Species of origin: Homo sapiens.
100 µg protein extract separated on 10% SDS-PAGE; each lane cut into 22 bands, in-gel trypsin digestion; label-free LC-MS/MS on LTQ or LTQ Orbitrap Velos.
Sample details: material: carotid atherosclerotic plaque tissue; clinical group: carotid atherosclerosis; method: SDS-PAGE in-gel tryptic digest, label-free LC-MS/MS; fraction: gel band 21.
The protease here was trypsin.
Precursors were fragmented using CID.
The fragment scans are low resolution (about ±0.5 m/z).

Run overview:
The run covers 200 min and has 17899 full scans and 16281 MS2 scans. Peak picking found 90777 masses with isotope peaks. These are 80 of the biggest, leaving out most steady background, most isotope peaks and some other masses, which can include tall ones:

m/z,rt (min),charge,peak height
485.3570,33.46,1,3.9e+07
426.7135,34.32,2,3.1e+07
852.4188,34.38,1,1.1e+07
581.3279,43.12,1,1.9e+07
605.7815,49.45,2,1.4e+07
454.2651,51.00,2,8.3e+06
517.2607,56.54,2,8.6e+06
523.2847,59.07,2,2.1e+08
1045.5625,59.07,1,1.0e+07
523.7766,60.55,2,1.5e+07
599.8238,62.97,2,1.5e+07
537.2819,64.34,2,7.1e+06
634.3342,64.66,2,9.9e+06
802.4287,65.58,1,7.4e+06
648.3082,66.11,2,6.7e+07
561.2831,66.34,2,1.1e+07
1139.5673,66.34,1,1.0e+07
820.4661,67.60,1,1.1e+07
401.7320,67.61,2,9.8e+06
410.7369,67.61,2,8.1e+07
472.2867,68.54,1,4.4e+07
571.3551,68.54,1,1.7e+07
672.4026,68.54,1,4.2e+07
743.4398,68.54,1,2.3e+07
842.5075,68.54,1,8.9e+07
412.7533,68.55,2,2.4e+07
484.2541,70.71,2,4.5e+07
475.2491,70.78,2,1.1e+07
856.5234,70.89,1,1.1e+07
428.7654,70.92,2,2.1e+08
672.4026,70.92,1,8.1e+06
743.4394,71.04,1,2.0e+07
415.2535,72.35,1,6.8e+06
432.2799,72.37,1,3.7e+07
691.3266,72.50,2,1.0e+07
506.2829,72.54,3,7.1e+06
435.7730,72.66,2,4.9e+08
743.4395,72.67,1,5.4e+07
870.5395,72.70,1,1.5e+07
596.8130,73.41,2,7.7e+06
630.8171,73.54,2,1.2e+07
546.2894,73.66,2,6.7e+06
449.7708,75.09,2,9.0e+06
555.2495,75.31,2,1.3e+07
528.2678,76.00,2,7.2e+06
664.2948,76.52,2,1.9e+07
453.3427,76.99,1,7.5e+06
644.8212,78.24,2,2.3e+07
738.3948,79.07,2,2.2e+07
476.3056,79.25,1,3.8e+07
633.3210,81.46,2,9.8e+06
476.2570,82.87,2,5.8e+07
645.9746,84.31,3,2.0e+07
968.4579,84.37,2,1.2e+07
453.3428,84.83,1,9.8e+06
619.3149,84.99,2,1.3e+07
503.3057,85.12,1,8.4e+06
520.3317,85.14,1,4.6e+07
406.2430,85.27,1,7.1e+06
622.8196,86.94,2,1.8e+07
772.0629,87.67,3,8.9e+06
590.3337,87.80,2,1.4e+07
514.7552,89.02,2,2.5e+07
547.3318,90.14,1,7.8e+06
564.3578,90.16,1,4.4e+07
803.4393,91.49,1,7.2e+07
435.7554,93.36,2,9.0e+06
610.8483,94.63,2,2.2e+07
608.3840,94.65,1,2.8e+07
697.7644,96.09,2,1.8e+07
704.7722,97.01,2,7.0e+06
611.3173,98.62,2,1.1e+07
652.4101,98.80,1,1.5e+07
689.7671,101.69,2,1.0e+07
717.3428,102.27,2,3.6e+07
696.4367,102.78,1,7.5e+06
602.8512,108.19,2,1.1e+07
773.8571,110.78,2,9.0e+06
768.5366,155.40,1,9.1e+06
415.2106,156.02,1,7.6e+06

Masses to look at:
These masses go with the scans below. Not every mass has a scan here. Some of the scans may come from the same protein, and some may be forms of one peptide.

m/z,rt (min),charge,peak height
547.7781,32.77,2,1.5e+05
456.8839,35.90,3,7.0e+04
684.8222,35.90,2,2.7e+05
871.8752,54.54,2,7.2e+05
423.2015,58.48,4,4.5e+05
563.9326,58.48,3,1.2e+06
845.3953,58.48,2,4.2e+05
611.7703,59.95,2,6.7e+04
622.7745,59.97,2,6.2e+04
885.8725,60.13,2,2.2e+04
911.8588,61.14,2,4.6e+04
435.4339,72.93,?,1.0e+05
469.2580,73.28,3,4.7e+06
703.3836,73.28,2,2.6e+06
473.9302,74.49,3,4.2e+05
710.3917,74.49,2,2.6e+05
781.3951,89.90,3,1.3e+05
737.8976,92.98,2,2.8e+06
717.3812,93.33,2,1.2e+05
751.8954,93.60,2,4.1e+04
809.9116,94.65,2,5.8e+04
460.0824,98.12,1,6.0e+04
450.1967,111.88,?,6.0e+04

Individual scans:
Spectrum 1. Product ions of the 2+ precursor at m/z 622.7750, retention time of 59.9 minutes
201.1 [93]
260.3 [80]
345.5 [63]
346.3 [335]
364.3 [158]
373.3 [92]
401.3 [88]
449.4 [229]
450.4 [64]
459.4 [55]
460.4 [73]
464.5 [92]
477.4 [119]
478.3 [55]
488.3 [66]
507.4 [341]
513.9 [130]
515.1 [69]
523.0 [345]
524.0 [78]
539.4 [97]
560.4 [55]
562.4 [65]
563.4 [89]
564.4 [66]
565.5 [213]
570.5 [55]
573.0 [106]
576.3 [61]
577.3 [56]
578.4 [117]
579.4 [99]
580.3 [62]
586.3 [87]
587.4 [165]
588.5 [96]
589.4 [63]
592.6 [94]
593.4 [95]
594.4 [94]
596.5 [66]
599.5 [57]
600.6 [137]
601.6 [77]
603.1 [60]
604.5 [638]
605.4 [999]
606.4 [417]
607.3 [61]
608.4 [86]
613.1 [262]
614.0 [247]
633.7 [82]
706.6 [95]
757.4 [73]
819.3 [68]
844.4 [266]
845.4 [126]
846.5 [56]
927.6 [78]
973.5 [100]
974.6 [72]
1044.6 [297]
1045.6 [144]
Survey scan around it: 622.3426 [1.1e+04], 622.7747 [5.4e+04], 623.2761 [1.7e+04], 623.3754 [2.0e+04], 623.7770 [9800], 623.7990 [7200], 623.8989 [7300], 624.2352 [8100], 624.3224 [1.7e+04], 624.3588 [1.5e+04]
What it could be: no reliable match

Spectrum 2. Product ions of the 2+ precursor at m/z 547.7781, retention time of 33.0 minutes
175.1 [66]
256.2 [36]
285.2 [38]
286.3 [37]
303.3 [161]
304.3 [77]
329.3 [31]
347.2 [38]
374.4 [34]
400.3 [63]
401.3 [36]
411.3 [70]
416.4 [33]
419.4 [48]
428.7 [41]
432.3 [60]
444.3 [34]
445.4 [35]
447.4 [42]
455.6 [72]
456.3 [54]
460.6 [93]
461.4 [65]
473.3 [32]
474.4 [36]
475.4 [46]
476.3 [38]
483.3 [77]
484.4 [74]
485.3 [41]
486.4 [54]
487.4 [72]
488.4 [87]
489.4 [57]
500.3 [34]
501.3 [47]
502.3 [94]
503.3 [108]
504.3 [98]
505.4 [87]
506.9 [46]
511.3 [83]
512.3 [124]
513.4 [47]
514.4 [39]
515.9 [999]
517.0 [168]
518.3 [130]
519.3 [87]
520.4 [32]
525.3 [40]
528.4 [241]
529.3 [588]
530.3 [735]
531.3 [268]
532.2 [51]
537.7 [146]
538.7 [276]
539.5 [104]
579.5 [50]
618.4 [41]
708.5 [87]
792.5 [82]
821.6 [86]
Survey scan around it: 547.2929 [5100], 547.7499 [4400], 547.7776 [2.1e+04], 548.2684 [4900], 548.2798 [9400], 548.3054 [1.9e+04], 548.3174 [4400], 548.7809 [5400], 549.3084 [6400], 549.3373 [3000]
What it could be: {"SSVLEM(+15.99)EKR": "99%"}
Protein: Protein phosphatase 1 regulatory subunit 12B (PPP1R12B, O60237)
Interpreted peaks: b3-H2O at 256.2 | y2 at 303.3 | y3 at 432.3 | a5 at 488.4 | precursor-H2O^2 at 538.7 | y4 at 579.5 | y5 at 708.5 | b7 at 792.5 | y6 at 821.6

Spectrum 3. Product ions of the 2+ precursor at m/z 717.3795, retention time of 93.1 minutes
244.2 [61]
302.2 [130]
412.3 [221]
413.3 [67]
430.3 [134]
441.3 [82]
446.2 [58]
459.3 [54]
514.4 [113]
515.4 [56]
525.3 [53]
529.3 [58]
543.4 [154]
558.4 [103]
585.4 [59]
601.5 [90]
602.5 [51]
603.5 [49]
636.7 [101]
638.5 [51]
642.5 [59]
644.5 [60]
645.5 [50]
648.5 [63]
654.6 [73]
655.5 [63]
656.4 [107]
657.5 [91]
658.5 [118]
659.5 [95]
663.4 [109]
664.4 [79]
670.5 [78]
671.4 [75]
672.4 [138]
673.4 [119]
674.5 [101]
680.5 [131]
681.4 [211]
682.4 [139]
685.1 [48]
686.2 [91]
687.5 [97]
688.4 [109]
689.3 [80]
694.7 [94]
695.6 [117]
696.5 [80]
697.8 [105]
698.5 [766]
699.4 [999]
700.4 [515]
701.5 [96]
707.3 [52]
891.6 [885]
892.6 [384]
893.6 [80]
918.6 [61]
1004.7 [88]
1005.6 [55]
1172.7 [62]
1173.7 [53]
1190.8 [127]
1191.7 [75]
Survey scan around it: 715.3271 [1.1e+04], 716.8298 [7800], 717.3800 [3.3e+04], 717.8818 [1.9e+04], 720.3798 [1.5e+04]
What it could be: {"(+27.99)-LC(+57.02)QIPVHGASVPK": "80%", "anything else": "20%"}
Protein: Latent-transforming growth factor beta-binding protein 1 (LTBP1, Q14766), if the peptide is right
Interpreted peaks: y2 at 244.2 | b2 at 302.2 | b3-H2O at 412.3 | b3 or y4 at 430.3 | b4-H2O at 525.3 | b4 at 543.4 | y6 at 558.4 | y7 at 695.6 | y9 at 891.6 | y9 M+1 at 892.6 | y10 at 1004.7 | y10 M+1 at 1005.6 | b11-H2O at 1172.7

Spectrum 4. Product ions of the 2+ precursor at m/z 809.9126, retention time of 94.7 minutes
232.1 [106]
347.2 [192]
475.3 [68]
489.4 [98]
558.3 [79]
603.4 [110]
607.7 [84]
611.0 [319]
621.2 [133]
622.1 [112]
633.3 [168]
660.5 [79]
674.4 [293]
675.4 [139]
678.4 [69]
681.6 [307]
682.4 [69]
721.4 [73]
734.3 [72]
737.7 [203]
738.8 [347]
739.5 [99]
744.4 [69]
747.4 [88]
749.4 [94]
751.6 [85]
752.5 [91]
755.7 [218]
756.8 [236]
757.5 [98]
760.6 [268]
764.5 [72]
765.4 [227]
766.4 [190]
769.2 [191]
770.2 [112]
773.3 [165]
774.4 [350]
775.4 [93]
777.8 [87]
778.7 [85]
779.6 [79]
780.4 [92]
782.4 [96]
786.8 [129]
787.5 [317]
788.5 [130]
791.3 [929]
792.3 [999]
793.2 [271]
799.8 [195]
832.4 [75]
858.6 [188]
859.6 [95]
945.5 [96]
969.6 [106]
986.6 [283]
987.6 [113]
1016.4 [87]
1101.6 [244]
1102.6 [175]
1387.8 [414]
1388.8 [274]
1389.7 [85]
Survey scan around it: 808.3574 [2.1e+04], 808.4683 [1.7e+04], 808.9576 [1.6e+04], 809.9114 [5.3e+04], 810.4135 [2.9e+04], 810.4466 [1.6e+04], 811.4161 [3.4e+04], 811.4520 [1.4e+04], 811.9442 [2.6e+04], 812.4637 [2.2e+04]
What it could be: {"AADFIDQALAQKN(+0.98)GR": "99%"}
Protein: Dual specificity protein phosphatase 3 (DUSP3, P51452)
Interpreted peaks: y2 at 232.1 | y3 at 347.2 | y4 at 475.3 | y5 at 603.4 | b6 at 633.3 | y6 at 674.4 | y6 M+1 at 675.4 | y12^2 at 681.6 | y13^2 at 738.8 | b7-NH3 at 744.4 | y14^2 at 774.4 | y7 at 787.5 | y7 M+1 at 788.5 | b8 at 832.4 | y8 at 858.6 | y8 M+1 at 859.6 | b9 at 945.5 | y9-NH3 at 969.6 | y9 at 986.6 | y9 M+1 at 987.6 | y10 at 1101.6 | y10 M+1 at 1102.6 | b13 at 1387.8 | b13 M+1 at 1388.8

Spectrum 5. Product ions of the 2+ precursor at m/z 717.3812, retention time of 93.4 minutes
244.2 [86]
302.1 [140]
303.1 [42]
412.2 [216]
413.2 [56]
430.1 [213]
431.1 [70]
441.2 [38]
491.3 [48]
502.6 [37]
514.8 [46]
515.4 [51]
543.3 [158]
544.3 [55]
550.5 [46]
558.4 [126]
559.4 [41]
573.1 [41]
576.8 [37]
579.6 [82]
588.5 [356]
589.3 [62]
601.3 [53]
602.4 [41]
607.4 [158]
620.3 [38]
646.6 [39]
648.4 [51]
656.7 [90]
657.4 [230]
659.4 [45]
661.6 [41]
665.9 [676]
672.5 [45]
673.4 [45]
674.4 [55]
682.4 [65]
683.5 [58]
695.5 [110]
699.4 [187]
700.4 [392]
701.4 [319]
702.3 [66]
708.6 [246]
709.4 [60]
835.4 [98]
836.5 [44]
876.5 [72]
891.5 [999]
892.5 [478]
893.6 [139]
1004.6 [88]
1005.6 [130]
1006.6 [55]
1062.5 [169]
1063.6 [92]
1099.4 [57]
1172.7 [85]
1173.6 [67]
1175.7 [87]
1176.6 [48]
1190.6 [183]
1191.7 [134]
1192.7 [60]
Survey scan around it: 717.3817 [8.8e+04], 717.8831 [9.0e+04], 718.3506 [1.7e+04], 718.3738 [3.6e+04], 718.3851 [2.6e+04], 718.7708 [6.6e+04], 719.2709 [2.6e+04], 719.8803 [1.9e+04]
What it could be: {"(+27.99)-LC(+57.02)QIPVHGASVPK": "80%", "anything else": "20%"}
Protein: Latent-transforming growth factor beta-binding protein 1 (LTBP1, Q14766), if the peptide is right
Interpreted peaks: y2 at 244.2 | b2 at 302.1 | b3-H2O at 412.2 | b3 at 430.1 | b3 M+1 at 431.1 | b4 at 543.3 | b4 M+1 at 544.3 | y6 at 558.4 | y6 M+1 at 559.4 | y7 at 695.5 | precursor-H2O^2 at 708.6 | b7 at 876.5 | y9 at 891.5 | y9 M+1 at 892.5 | y10 at 1004.6 | b11 at 1190.6 | b11 M+1 at 1191.7

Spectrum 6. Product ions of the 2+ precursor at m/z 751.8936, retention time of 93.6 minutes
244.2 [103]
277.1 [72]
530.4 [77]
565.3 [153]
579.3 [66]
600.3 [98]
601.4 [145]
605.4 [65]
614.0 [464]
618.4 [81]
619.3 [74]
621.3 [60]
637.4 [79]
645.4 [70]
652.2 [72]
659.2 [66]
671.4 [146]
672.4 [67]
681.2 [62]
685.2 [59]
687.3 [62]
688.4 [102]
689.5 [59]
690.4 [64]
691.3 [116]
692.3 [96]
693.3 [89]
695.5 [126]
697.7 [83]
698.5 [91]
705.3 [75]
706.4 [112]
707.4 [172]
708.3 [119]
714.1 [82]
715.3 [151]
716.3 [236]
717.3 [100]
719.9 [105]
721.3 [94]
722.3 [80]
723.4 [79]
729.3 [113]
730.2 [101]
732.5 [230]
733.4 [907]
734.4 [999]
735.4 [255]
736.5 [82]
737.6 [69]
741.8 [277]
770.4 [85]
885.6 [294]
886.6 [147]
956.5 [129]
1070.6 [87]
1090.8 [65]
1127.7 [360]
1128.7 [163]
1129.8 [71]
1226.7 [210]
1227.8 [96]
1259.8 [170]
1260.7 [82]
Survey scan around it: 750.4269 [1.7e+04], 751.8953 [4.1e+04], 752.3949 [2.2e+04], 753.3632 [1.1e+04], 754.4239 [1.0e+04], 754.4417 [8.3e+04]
What it could be: {"IYVGNAS(+27.99)VAQDIPK": "90%"}
Protein: Dual specificity protein phosphatase 3 (DUSP3, P51452)
Interpreted peaks: y2 at 244.2 | b2 at 277.1 | b5-NH3 at 530.4 | b6-H2O or y5 at 600.3 | b6-NH3 at 601.4 | y12^2 at 614.0 | b6 at 618.4 | y6 at 671.4 | y6 M+1 at 672.4 | y13^2 at 695.5 | b7-NH3 at 716.3 | b7-NH3 M+1 at 717.3 | b7 at 733.4 | y7 at 770.4 | y8 at 885.6 | y8 M+1 at 886.6 | y9 at 956.5 | y10 at 1070.6 | y11 at 1127.7 | y11 M+1 at 1128.7 | y12 at 1226.7 | y12 M+1 at 1227.8 | b12 at 1259.8 | b12 M+1 at 1260.7

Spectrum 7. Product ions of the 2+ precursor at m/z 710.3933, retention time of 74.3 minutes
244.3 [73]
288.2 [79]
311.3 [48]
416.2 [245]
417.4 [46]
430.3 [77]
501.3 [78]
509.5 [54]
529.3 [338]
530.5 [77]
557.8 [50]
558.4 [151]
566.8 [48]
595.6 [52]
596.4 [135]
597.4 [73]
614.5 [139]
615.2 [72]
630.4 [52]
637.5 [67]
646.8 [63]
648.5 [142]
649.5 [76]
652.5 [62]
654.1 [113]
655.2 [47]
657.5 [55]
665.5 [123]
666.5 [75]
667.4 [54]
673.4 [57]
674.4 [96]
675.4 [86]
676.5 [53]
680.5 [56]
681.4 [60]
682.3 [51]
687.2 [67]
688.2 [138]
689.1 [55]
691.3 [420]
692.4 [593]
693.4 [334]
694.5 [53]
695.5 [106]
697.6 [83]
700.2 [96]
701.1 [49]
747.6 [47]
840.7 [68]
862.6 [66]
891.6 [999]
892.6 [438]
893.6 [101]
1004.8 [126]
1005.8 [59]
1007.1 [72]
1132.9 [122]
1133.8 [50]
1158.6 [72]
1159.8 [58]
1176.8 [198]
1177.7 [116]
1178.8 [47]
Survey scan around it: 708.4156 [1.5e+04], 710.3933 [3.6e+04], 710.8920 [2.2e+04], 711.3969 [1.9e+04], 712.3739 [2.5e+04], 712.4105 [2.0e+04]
What it could be: {"LC(+71.04)QIPVHGASVPK": "90%"}
Protein: Latent-transforming growth factor beta-binding protein 1 (LTBP1, Q14766)
Interpreted peaks: y2 at 244.3 | b2 at 288.2 | b3 at 416.2 | y4 at 430.3 | b4 at 529.3 | b4 M+1 at 530.5 | y6 at 558.4 | y12^2 at 654.1 | y7 at 695.5 | b7 at 862.6 | y9 at 891.6 | y9 M+1 at 892.6 | y10 at 1004.8 | y10 M+1 at 1005.8 | y11 at 1132.9 | y11 M+1 at 1133.8 | b11-H2O at 1158.6 | b11 at 1176.8 | b11 M+1 at 1177.7

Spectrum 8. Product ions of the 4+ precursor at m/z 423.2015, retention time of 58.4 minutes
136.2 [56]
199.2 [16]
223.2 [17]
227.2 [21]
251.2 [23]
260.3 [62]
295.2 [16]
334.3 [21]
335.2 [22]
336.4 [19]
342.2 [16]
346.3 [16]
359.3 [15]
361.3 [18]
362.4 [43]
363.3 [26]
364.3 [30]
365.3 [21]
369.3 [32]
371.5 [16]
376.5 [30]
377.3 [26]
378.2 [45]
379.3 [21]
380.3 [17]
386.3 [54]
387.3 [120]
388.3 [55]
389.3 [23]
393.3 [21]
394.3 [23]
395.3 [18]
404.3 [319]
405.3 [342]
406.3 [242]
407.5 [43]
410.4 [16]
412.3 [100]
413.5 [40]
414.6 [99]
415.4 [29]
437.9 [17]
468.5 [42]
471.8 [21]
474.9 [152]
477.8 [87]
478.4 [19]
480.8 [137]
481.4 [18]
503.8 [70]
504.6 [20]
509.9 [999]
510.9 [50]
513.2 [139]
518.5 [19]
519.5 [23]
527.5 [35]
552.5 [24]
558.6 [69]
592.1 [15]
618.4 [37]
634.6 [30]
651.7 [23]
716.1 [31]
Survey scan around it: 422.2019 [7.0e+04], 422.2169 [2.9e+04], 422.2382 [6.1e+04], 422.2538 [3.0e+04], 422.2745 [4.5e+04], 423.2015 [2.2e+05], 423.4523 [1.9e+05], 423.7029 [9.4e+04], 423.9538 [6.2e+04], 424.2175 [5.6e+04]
What it could be: {"YSEKEDKYEEEIK": "85%", "anything else": "15%"}
Protein: Tropomyosin alpha-4 chain (TPM4, P67936)
Interpreted peaks: b2 at 251.2 | y2 at 260.3 | y6^2 at 405.3 | b11^3 at 477.8 | y11^3 at 480.8 | y12^3 at 509.9 | b8-H2O^2 at 513.2

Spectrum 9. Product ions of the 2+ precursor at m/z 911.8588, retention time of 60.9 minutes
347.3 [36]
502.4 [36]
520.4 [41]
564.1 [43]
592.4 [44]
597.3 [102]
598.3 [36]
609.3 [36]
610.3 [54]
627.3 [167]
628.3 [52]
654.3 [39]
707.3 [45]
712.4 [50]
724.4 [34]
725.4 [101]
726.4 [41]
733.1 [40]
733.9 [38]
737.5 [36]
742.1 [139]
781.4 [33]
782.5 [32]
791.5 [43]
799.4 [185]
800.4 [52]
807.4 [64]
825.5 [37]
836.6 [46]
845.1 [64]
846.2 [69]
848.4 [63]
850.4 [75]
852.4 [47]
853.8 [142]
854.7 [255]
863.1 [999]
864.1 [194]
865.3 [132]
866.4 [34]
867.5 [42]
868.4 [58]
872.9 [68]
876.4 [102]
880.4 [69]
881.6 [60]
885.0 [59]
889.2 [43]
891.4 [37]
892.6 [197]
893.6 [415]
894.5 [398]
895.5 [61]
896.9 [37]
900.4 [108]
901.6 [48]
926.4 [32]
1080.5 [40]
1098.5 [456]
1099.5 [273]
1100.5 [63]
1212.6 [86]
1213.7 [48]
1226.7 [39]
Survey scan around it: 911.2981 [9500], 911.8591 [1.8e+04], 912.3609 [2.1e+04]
What it could be: {"LES(+79.97)GGSNPTTSDSYGDR": "50%", "LESGGS(+79.97)NPTTSDSYGDR": "45%"}
The peaks do not settle the modification site.
Protein: Protein phosphatase 1 regulatory subunit 12B (PPP1R12B, O60237)
Interpreted peaks (top candidate): y3 at 347.3 | y5 at 597.3 | y5 M+1 at 598.3 | b7-H3PO4 at 627.3 | b7-H3PO4 M+1 at 628.3 | b7-H2O at 707.3 | y6 at 712.4 | b8-H3PO4 at 724.4 | b7 at 725.4 | b7 M+1 at 726.4 | y15-H3PO4^2 at 742.1 | y7-H2O at 781.4 | y7 at 799.4 | y7 M+1 at 800.4 | b9-H3PO4 at 825.5 | precursor-H3PO4^2 at 863.1 | y8 at 900.4 | y8 M+1 at 901.6 | b10-H3PO4 at 926.4 | y10-H2O at 1080.5 | y10 at 1098.5 | y10 M+1 at 1099.5 | y11 at 1212.6 | y11 M+1 at 1213.7 | b12 at 1226.7

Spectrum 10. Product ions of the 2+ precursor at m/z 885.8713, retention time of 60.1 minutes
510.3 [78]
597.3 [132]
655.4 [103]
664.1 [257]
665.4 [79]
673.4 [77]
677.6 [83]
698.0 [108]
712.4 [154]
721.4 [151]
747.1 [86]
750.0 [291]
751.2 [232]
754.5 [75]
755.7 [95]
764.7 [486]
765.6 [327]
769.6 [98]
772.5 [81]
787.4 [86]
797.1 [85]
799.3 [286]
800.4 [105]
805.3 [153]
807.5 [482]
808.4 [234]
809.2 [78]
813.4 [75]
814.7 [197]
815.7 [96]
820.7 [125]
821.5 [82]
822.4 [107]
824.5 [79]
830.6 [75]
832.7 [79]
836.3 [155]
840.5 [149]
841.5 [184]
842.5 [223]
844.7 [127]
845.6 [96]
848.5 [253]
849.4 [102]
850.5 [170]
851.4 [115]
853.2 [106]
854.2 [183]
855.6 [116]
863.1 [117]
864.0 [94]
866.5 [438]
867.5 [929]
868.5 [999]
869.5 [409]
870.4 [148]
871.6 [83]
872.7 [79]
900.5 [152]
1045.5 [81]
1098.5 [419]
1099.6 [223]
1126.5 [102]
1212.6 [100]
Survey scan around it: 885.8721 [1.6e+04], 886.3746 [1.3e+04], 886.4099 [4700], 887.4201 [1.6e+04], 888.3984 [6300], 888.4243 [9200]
What it could be: {"LESGGS(+27.99)NPTTSDSYGDR": "55%", "(+27.99)-LESGGSNPTTSDSYGDR": "15%", "LES(+27.99)GGSNPTTSDSYGDR": "15%"}
The peaks do not settle the modification site.
Protein: Protein phosphatase 1 regulatory subunit 12B (PPP1R12B, O60237)
Interpreted peaks (top candidate): y4 at 510.3 | y5 at 597.3 | b7-H2O at 655.4 | b7 at 673.4 | y6 at 712.4 | y14^2 at 721.4 | y15^2 at 764.7 | y7 at 799.3 | y7 M+1 at 800.4 | y8 at 900.5 | y10 at 1098.5 | y10 M+1 at 1099.6 | y11 at 1212.6

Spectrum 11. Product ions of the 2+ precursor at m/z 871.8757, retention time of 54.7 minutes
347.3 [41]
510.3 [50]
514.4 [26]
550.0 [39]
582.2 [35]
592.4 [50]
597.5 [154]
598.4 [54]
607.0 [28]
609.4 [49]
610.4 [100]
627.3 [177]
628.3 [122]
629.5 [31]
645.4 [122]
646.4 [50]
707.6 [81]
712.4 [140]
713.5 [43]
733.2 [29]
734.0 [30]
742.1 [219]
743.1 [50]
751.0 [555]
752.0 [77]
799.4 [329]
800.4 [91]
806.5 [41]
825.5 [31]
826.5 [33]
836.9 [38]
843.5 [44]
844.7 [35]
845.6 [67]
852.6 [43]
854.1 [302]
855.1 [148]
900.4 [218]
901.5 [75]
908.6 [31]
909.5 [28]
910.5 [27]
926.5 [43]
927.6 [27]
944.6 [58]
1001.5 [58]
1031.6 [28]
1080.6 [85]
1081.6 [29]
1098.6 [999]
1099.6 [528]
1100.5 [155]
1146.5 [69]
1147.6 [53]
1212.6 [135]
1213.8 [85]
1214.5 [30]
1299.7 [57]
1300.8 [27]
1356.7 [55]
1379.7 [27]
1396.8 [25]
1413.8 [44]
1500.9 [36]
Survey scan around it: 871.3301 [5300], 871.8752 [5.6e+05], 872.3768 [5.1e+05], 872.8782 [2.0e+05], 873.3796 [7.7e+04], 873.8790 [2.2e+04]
What it could be: {"LESGGSNPTTSDSYGDR": "99%"}
Protein: Protein phosphatase 1 regulatory subunit 12B (PPP1R12B, O60237)
Interpreted peaks: y3 at 347.3 | y4 at 510.3 | y5 at 597.5 | y5 M+1 at 598.4 | y11^2 at 607.0 | b7-H2O at 627.3 | b7 at 645.4 | b7 M+1 at 646.4 | y14^2 at 707.6 | y6 at 712.4 | y6 M+1 at 713.5 | y15-H2O^2 at 742.1 | y15^2 at 751.0 | y7 at 799.4 | y7 M+1 at 800.4 | b9-H2O at 825.5 | b9-NH3 at 826.5 | b9 at 843.5 | y8 at 900.4 | y8 M+1 at 901.5 | b10-H2O at 926.5 | b10 at 944.6 | y9 at 1001.5 | b11 at 1031.6 | y10 at 1098.6 | y10 M+1 at 1099.6 | b12 at 1146.5 | b12 M+1 at 1147.6 | y11 at 1212.6 | y11 M+1 at 1213.8 | y12 at 1299.7 | y12 M+1 at 1300.8 | y13 at 1356.7 | b14-NH3 at 1379.7

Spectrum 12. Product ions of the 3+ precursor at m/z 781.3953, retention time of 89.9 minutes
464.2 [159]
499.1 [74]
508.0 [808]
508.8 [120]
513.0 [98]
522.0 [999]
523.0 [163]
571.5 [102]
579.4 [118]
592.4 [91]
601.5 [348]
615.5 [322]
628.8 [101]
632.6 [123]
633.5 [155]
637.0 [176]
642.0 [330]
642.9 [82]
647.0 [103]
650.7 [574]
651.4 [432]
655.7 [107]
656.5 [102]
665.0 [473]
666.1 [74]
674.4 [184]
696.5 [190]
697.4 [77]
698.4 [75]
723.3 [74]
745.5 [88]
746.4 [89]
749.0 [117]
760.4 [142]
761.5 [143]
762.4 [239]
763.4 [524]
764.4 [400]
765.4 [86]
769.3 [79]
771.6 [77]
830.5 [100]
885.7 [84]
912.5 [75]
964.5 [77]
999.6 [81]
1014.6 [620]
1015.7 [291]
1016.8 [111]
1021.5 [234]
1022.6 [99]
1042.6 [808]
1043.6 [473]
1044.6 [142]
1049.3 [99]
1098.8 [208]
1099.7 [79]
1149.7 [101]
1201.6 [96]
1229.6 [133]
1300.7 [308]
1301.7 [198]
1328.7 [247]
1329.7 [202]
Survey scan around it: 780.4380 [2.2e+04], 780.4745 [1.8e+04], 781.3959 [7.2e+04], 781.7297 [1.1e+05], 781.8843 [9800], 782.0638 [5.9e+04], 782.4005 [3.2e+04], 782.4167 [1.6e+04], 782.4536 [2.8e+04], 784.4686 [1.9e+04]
What it could be: {"VTTVASHTSDSDVPS(+27.99)GVTEVVVK": "15%", "VTTVASHTS(+27.99)DSDVPSGVTEVVVK": "10%", "(+27.99)-VTTVASHTSDSDVPSGVTEVVVK": "5%", "anything else": "70%"}
The peaks do not settle the modification site.
Protein: Clusterin (CLU, P10909), if the peptide is right
Interpreted peaks (top candidate): y10^2 at 522.0 | y11^2 at 571.5 | b12-H2O^2 at 592.4 | b12^2 at 601.5 | y12^2 at 628.8 | b13^2 at 650.7 | y6 at 674.4 | b7 at 696.5 | b7 M+1 at 697.4 | y8 at 830.5 | b18^2 at 885.7 | b10 or b20^2 at 999.6 | y10 at 1042.6 | y10 M+1 at 1043.6 | b21^2 at 1049.3 | b22^2 at 1098.8 | b12 at 1201.6 | b13 at 1300.7 | b13 M+1 at 1301.7

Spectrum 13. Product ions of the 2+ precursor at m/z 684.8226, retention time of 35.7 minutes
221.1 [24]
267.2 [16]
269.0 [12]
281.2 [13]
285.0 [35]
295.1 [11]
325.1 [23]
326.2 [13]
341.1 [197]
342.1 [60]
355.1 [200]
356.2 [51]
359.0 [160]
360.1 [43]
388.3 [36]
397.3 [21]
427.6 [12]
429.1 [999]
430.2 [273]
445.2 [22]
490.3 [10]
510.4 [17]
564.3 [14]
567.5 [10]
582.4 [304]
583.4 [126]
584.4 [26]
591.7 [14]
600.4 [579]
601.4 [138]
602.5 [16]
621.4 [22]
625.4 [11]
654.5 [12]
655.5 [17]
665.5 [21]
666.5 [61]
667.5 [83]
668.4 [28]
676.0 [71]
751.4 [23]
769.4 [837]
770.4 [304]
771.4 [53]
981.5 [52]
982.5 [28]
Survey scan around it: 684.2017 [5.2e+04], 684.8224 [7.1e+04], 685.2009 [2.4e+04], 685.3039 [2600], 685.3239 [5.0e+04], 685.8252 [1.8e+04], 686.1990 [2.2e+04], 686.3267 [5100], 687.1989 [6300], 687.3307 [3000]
What it could be: {"SVWHGSDPN(+0.98)GRR": "98%"}
Protein: Collagen alpha-1(XVIII) chain (COL18A1, P39060)
Interpreted peaks: b3-H2O at 355.1 | b3-H2O M+1 at 356.2 | y3 at 388.3 | y5-H2O at 582.4 | y5-H2O M+1 at 583.4 | y5 at 600.4 | y5 M+1 at 601.4 | precursor-H2O^2 at 676.0 | b7-H2O at 751.4 | b7 at 769.4 | b7 M+1 at 770.4 | b9 at 981.5 | b9 M+1 at 982.5

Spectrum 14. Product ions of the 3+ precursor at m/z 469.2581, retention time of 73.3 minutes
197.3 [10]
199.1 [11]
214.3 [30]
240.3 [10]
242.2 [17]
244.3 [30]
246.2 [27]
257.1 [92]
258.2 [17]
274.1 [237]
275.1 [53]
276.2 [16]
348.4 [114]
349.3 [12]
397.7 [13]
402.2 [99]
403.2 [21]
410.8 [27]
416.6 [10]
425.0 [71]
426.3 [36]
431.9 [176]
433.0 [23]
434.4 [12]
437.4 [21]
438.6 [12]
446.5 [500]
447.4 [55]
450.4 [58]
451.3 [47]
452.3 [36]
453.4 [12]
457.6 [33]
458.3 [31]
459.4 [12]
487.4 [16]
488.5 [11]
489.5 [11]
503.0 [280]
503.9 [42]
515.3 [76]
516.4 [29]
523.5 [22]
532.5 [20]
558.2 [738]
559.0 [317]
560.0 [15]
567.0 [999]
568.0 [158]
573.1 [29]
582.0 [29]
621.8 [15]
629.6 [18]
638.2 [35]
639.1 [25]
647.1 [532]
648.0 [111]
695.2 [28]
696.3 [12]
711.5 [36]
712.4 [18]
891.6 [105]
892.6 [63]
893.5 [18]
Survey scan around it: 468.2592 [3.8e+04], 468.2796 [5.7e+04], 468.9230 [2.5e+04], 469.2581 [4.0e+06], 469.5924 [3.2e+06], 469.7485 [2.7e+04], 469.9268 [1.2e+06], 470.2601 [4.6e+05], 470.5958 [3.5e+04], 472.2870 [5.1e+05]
Relative to scan 7, this peptide measures about 14.02 Da lighter. Recurring here: scan 7's y2 and y9. Shifted by that mass, divided by the ion's charge: that scan's b2 to 274.1, b3 to 402.2, b4 to 515.3, y12^2 to 647.1.
What it could be: {"LC(+57.02)QIPVHGASVPK": "99%"}
Protein: Latent-transforming growth factor beta-binding protein 1 (LTBP1, Q14766)
Interpreted peaks: y2 at 244.3 | a2 at 246.2 | b2 at 274.1 | y7^2 at 348.4 | b3 at 402.2 | b3 M+1 at 403.2 | b7^2 at 425.0 | y12^3 at 431.9 | y9^2 at 446.5 | y10^2 at 503.0 | b4 at 515.3 | b4 M+1 at 516.4 | b10^2 at 532.5 | y6 or y11-H2O^2 at 558.2 | y11^2 at 567.0 | b11^2 at 582.0 | y12^2 at 647.1 | b6 at 711.5 | b6 M+1 at 712.4 | y9 at 891.6 | y9 M+1 at 892.6

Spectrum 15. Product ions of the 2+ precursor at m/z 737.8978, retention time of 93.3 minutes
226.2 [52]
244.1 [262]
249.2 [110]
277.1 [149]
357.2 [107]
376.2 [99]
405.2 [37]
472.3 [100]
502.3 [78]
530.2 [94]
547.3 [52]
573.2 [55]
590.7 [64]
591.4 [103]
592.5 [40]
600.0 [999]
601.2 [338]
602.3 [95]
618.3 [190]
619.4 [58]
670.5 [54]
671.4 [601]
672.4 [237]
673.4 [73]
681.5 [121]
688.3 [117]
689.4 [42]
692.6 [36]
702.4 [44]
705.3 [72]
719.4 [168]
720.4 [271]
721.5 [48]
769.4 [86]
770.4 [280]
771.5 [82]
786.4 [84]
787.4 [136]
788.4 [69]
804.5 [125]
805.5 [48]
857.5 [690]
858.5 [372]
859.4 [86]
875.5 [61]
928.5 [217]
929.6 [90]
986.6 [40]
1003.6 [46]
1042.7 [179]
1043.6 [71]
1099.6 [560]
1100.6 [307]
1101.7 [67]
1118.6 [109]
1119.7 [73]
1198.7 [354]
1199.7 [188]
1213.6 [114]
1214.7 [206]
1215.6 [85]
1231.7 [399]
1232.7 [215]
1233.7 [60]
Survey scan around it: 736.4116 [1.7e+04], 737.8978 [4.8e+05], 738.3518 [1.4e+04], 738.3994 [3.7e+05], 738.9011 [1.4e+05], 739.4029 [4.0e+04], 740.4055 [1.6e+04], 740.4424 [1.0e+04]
Relative to scan 6, the neutral mass is about 27.99 Da lighter. Recurring here: scan 6's b2, b6, y2, y6 and y7. Moved by the same mass: scan 6's b7 to 705.3, b12 to 1231.7, y8 to 857.5, y9 to 928.5, y10 to 1042.7.
What it could be: {"IYVGNASVAQDIPK": "99%"}
Protein: Dual specificity protein phosphatase 3 (DUSP3, P51452)
Interpreted peaks: y2-H2O at 226.2 | y2 at 244.1 | a2 at 249.2 | b2 at 277.1 | y3 at 357.2 | b3 at 376.2 | a4 at 405.2 | y4 at 472.3 | b5-NH3 at 530.2 | b5 at 547.3 | y12^2 at 600.0 | b6 at 618.3 | b6 M+1 at 619.4 | y6 at 671.4 | y6 M+1 at 672.4 | y13^2 at 681.5 | b7-NH3 at 688.3 | b7-NH3 M+1 at 689.4 | b7 at 705.3 | y7 at 770.4 | y7 M+1 at 771.5 | b8-H2O at 786.4 | b8-NH3 at 787.4 | b8-NH3 M+1 at 788.4 | b8 at 804.5 | b8 M+1 at 805.5 | y8 at 857.5 | y8 M+1 at 858.5 | b9 at 875.5 | y9 at 928.5 | y9 M+1 at 929.6 | b10-NH3 at 986.6 | b10 at 1003.6 | y10 at 1042.7 | y10 M+1 at 1043.6 | y11 at 1099.6 | y11 M+1 at 1100.6 | b11 at 1118.6 | b11 M+1 at 1119.7 | y12 at 1198.7 | y12 M+1 at 1199.7 | b12-H2O at 1213.6 | b12-NH3 at 1214.7 | b12-NH3 M+1 at 1215.6 | b12 at 1231.7 | b12 M+1 at 1232.7

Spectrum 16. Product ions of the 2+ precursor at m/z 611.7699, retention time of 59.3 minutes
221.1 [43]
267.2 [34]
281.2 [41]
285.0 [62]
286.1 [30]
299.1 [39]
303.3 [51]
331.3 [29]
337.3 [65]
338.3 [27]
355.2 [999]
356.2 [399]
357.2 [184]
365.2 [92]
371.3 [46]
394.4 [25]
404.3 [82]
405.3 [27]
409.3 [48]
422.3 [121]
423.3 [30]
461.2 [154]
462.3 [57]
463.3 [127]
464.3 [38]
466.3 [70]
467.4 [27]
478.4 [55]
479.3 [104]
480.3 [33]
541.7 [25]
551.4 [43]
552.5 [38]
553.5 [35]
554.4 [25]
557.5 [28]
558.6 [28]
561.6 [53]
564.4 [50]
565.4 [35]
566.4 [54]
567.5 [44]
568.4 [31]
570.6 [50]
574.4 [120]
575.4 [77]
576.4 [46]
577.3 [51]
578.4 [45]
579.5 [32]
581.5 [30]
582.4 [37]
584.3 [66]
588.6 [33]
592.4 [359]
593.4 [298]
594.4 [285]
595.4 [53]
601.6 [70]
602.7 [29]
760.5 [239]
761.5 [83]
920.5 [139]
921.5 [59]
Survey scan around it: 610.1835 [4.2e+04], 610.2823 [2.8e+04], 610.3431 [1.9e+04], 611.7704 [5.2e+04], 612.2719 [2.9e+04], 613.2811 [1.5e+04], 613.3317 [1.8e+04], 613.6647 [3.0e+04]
What it could be: unassigned

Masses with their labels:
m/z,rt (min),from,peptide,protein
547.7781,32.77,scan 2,SSVLEM(+15.99)EKR,PPP1R12B
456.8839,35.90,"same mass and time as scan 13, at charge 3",SVWHGSDPN(+0.98)GRR,COL18A1
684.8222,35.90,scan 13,SVWHGSDPN(+0.98)GRR,COL18A1
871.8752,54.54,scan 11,LESGGSNPTTSDSYGDR,PPP1R12B
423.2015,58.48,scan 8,YSEKEDKYEEEIK,TPM4
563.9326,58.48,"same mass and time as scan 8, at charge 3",YSEKEDKYEEEIK,TPM4
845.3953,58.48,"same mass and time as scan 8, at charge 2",YSEKEDKYEEEIK,TPM4
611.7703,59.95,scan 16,no label,-
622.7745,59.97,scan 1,no label,-
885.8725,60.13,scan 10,LESGGS(+27.99)NPTTSDSYGDR (site uncertain),PPP1R12B
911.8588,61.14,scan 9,LES(+79.97)GGSNPTTSDSYGDR (site uncertain),PPP1R12B
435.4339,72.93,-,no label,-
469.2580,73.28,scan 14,LC(+57.02)QIPVHGASVPK,LTBP1
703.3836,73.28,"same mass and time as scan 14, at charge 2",LC(+57.02)QIPVHGASVPK,LTBP1
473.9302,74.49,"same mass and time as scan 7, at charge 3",LC(+71.04)QIPVHGASVPK,LTBP1
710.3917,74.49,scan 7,LC(+71.04)QIPVHGASVPK,LTBP1
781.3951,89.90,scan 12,VTTVASHTSDSDVPS(+27.99)GVTEVVVK (only a guess),"CLU, if the peptide is right"
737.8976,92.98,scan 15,IYVGNASVAQDIPK,DUSP3
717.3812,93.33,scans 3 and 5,(+27.99)-LC(+57.02)QIPVHGASVPK (uncertain),"LTBP1, if the peptide is right"
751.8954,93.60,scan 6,IYVGNAS(+27.99)VAQDIPK,DUSP3
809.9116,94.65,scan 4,AADFIDQALAQKN(+0.98)GR,DUSP3
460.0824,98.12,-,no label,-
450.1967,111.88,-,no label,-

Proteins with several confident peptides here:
- Scans 2, 9, 10 and 11: 2 peptides of Protein phosphatase 1 regulatory subunit 12B (PPP1R12B, O60237). These scans cover residues 837-853 and 929-937 of its 982 residues.
- Scans 4, 6 and 15: 2 peptides of Dual specificity protein phosphatase 3 (DUSP3, P51452). These scans cover residues 37-50 and 105-119 of its 185 residues.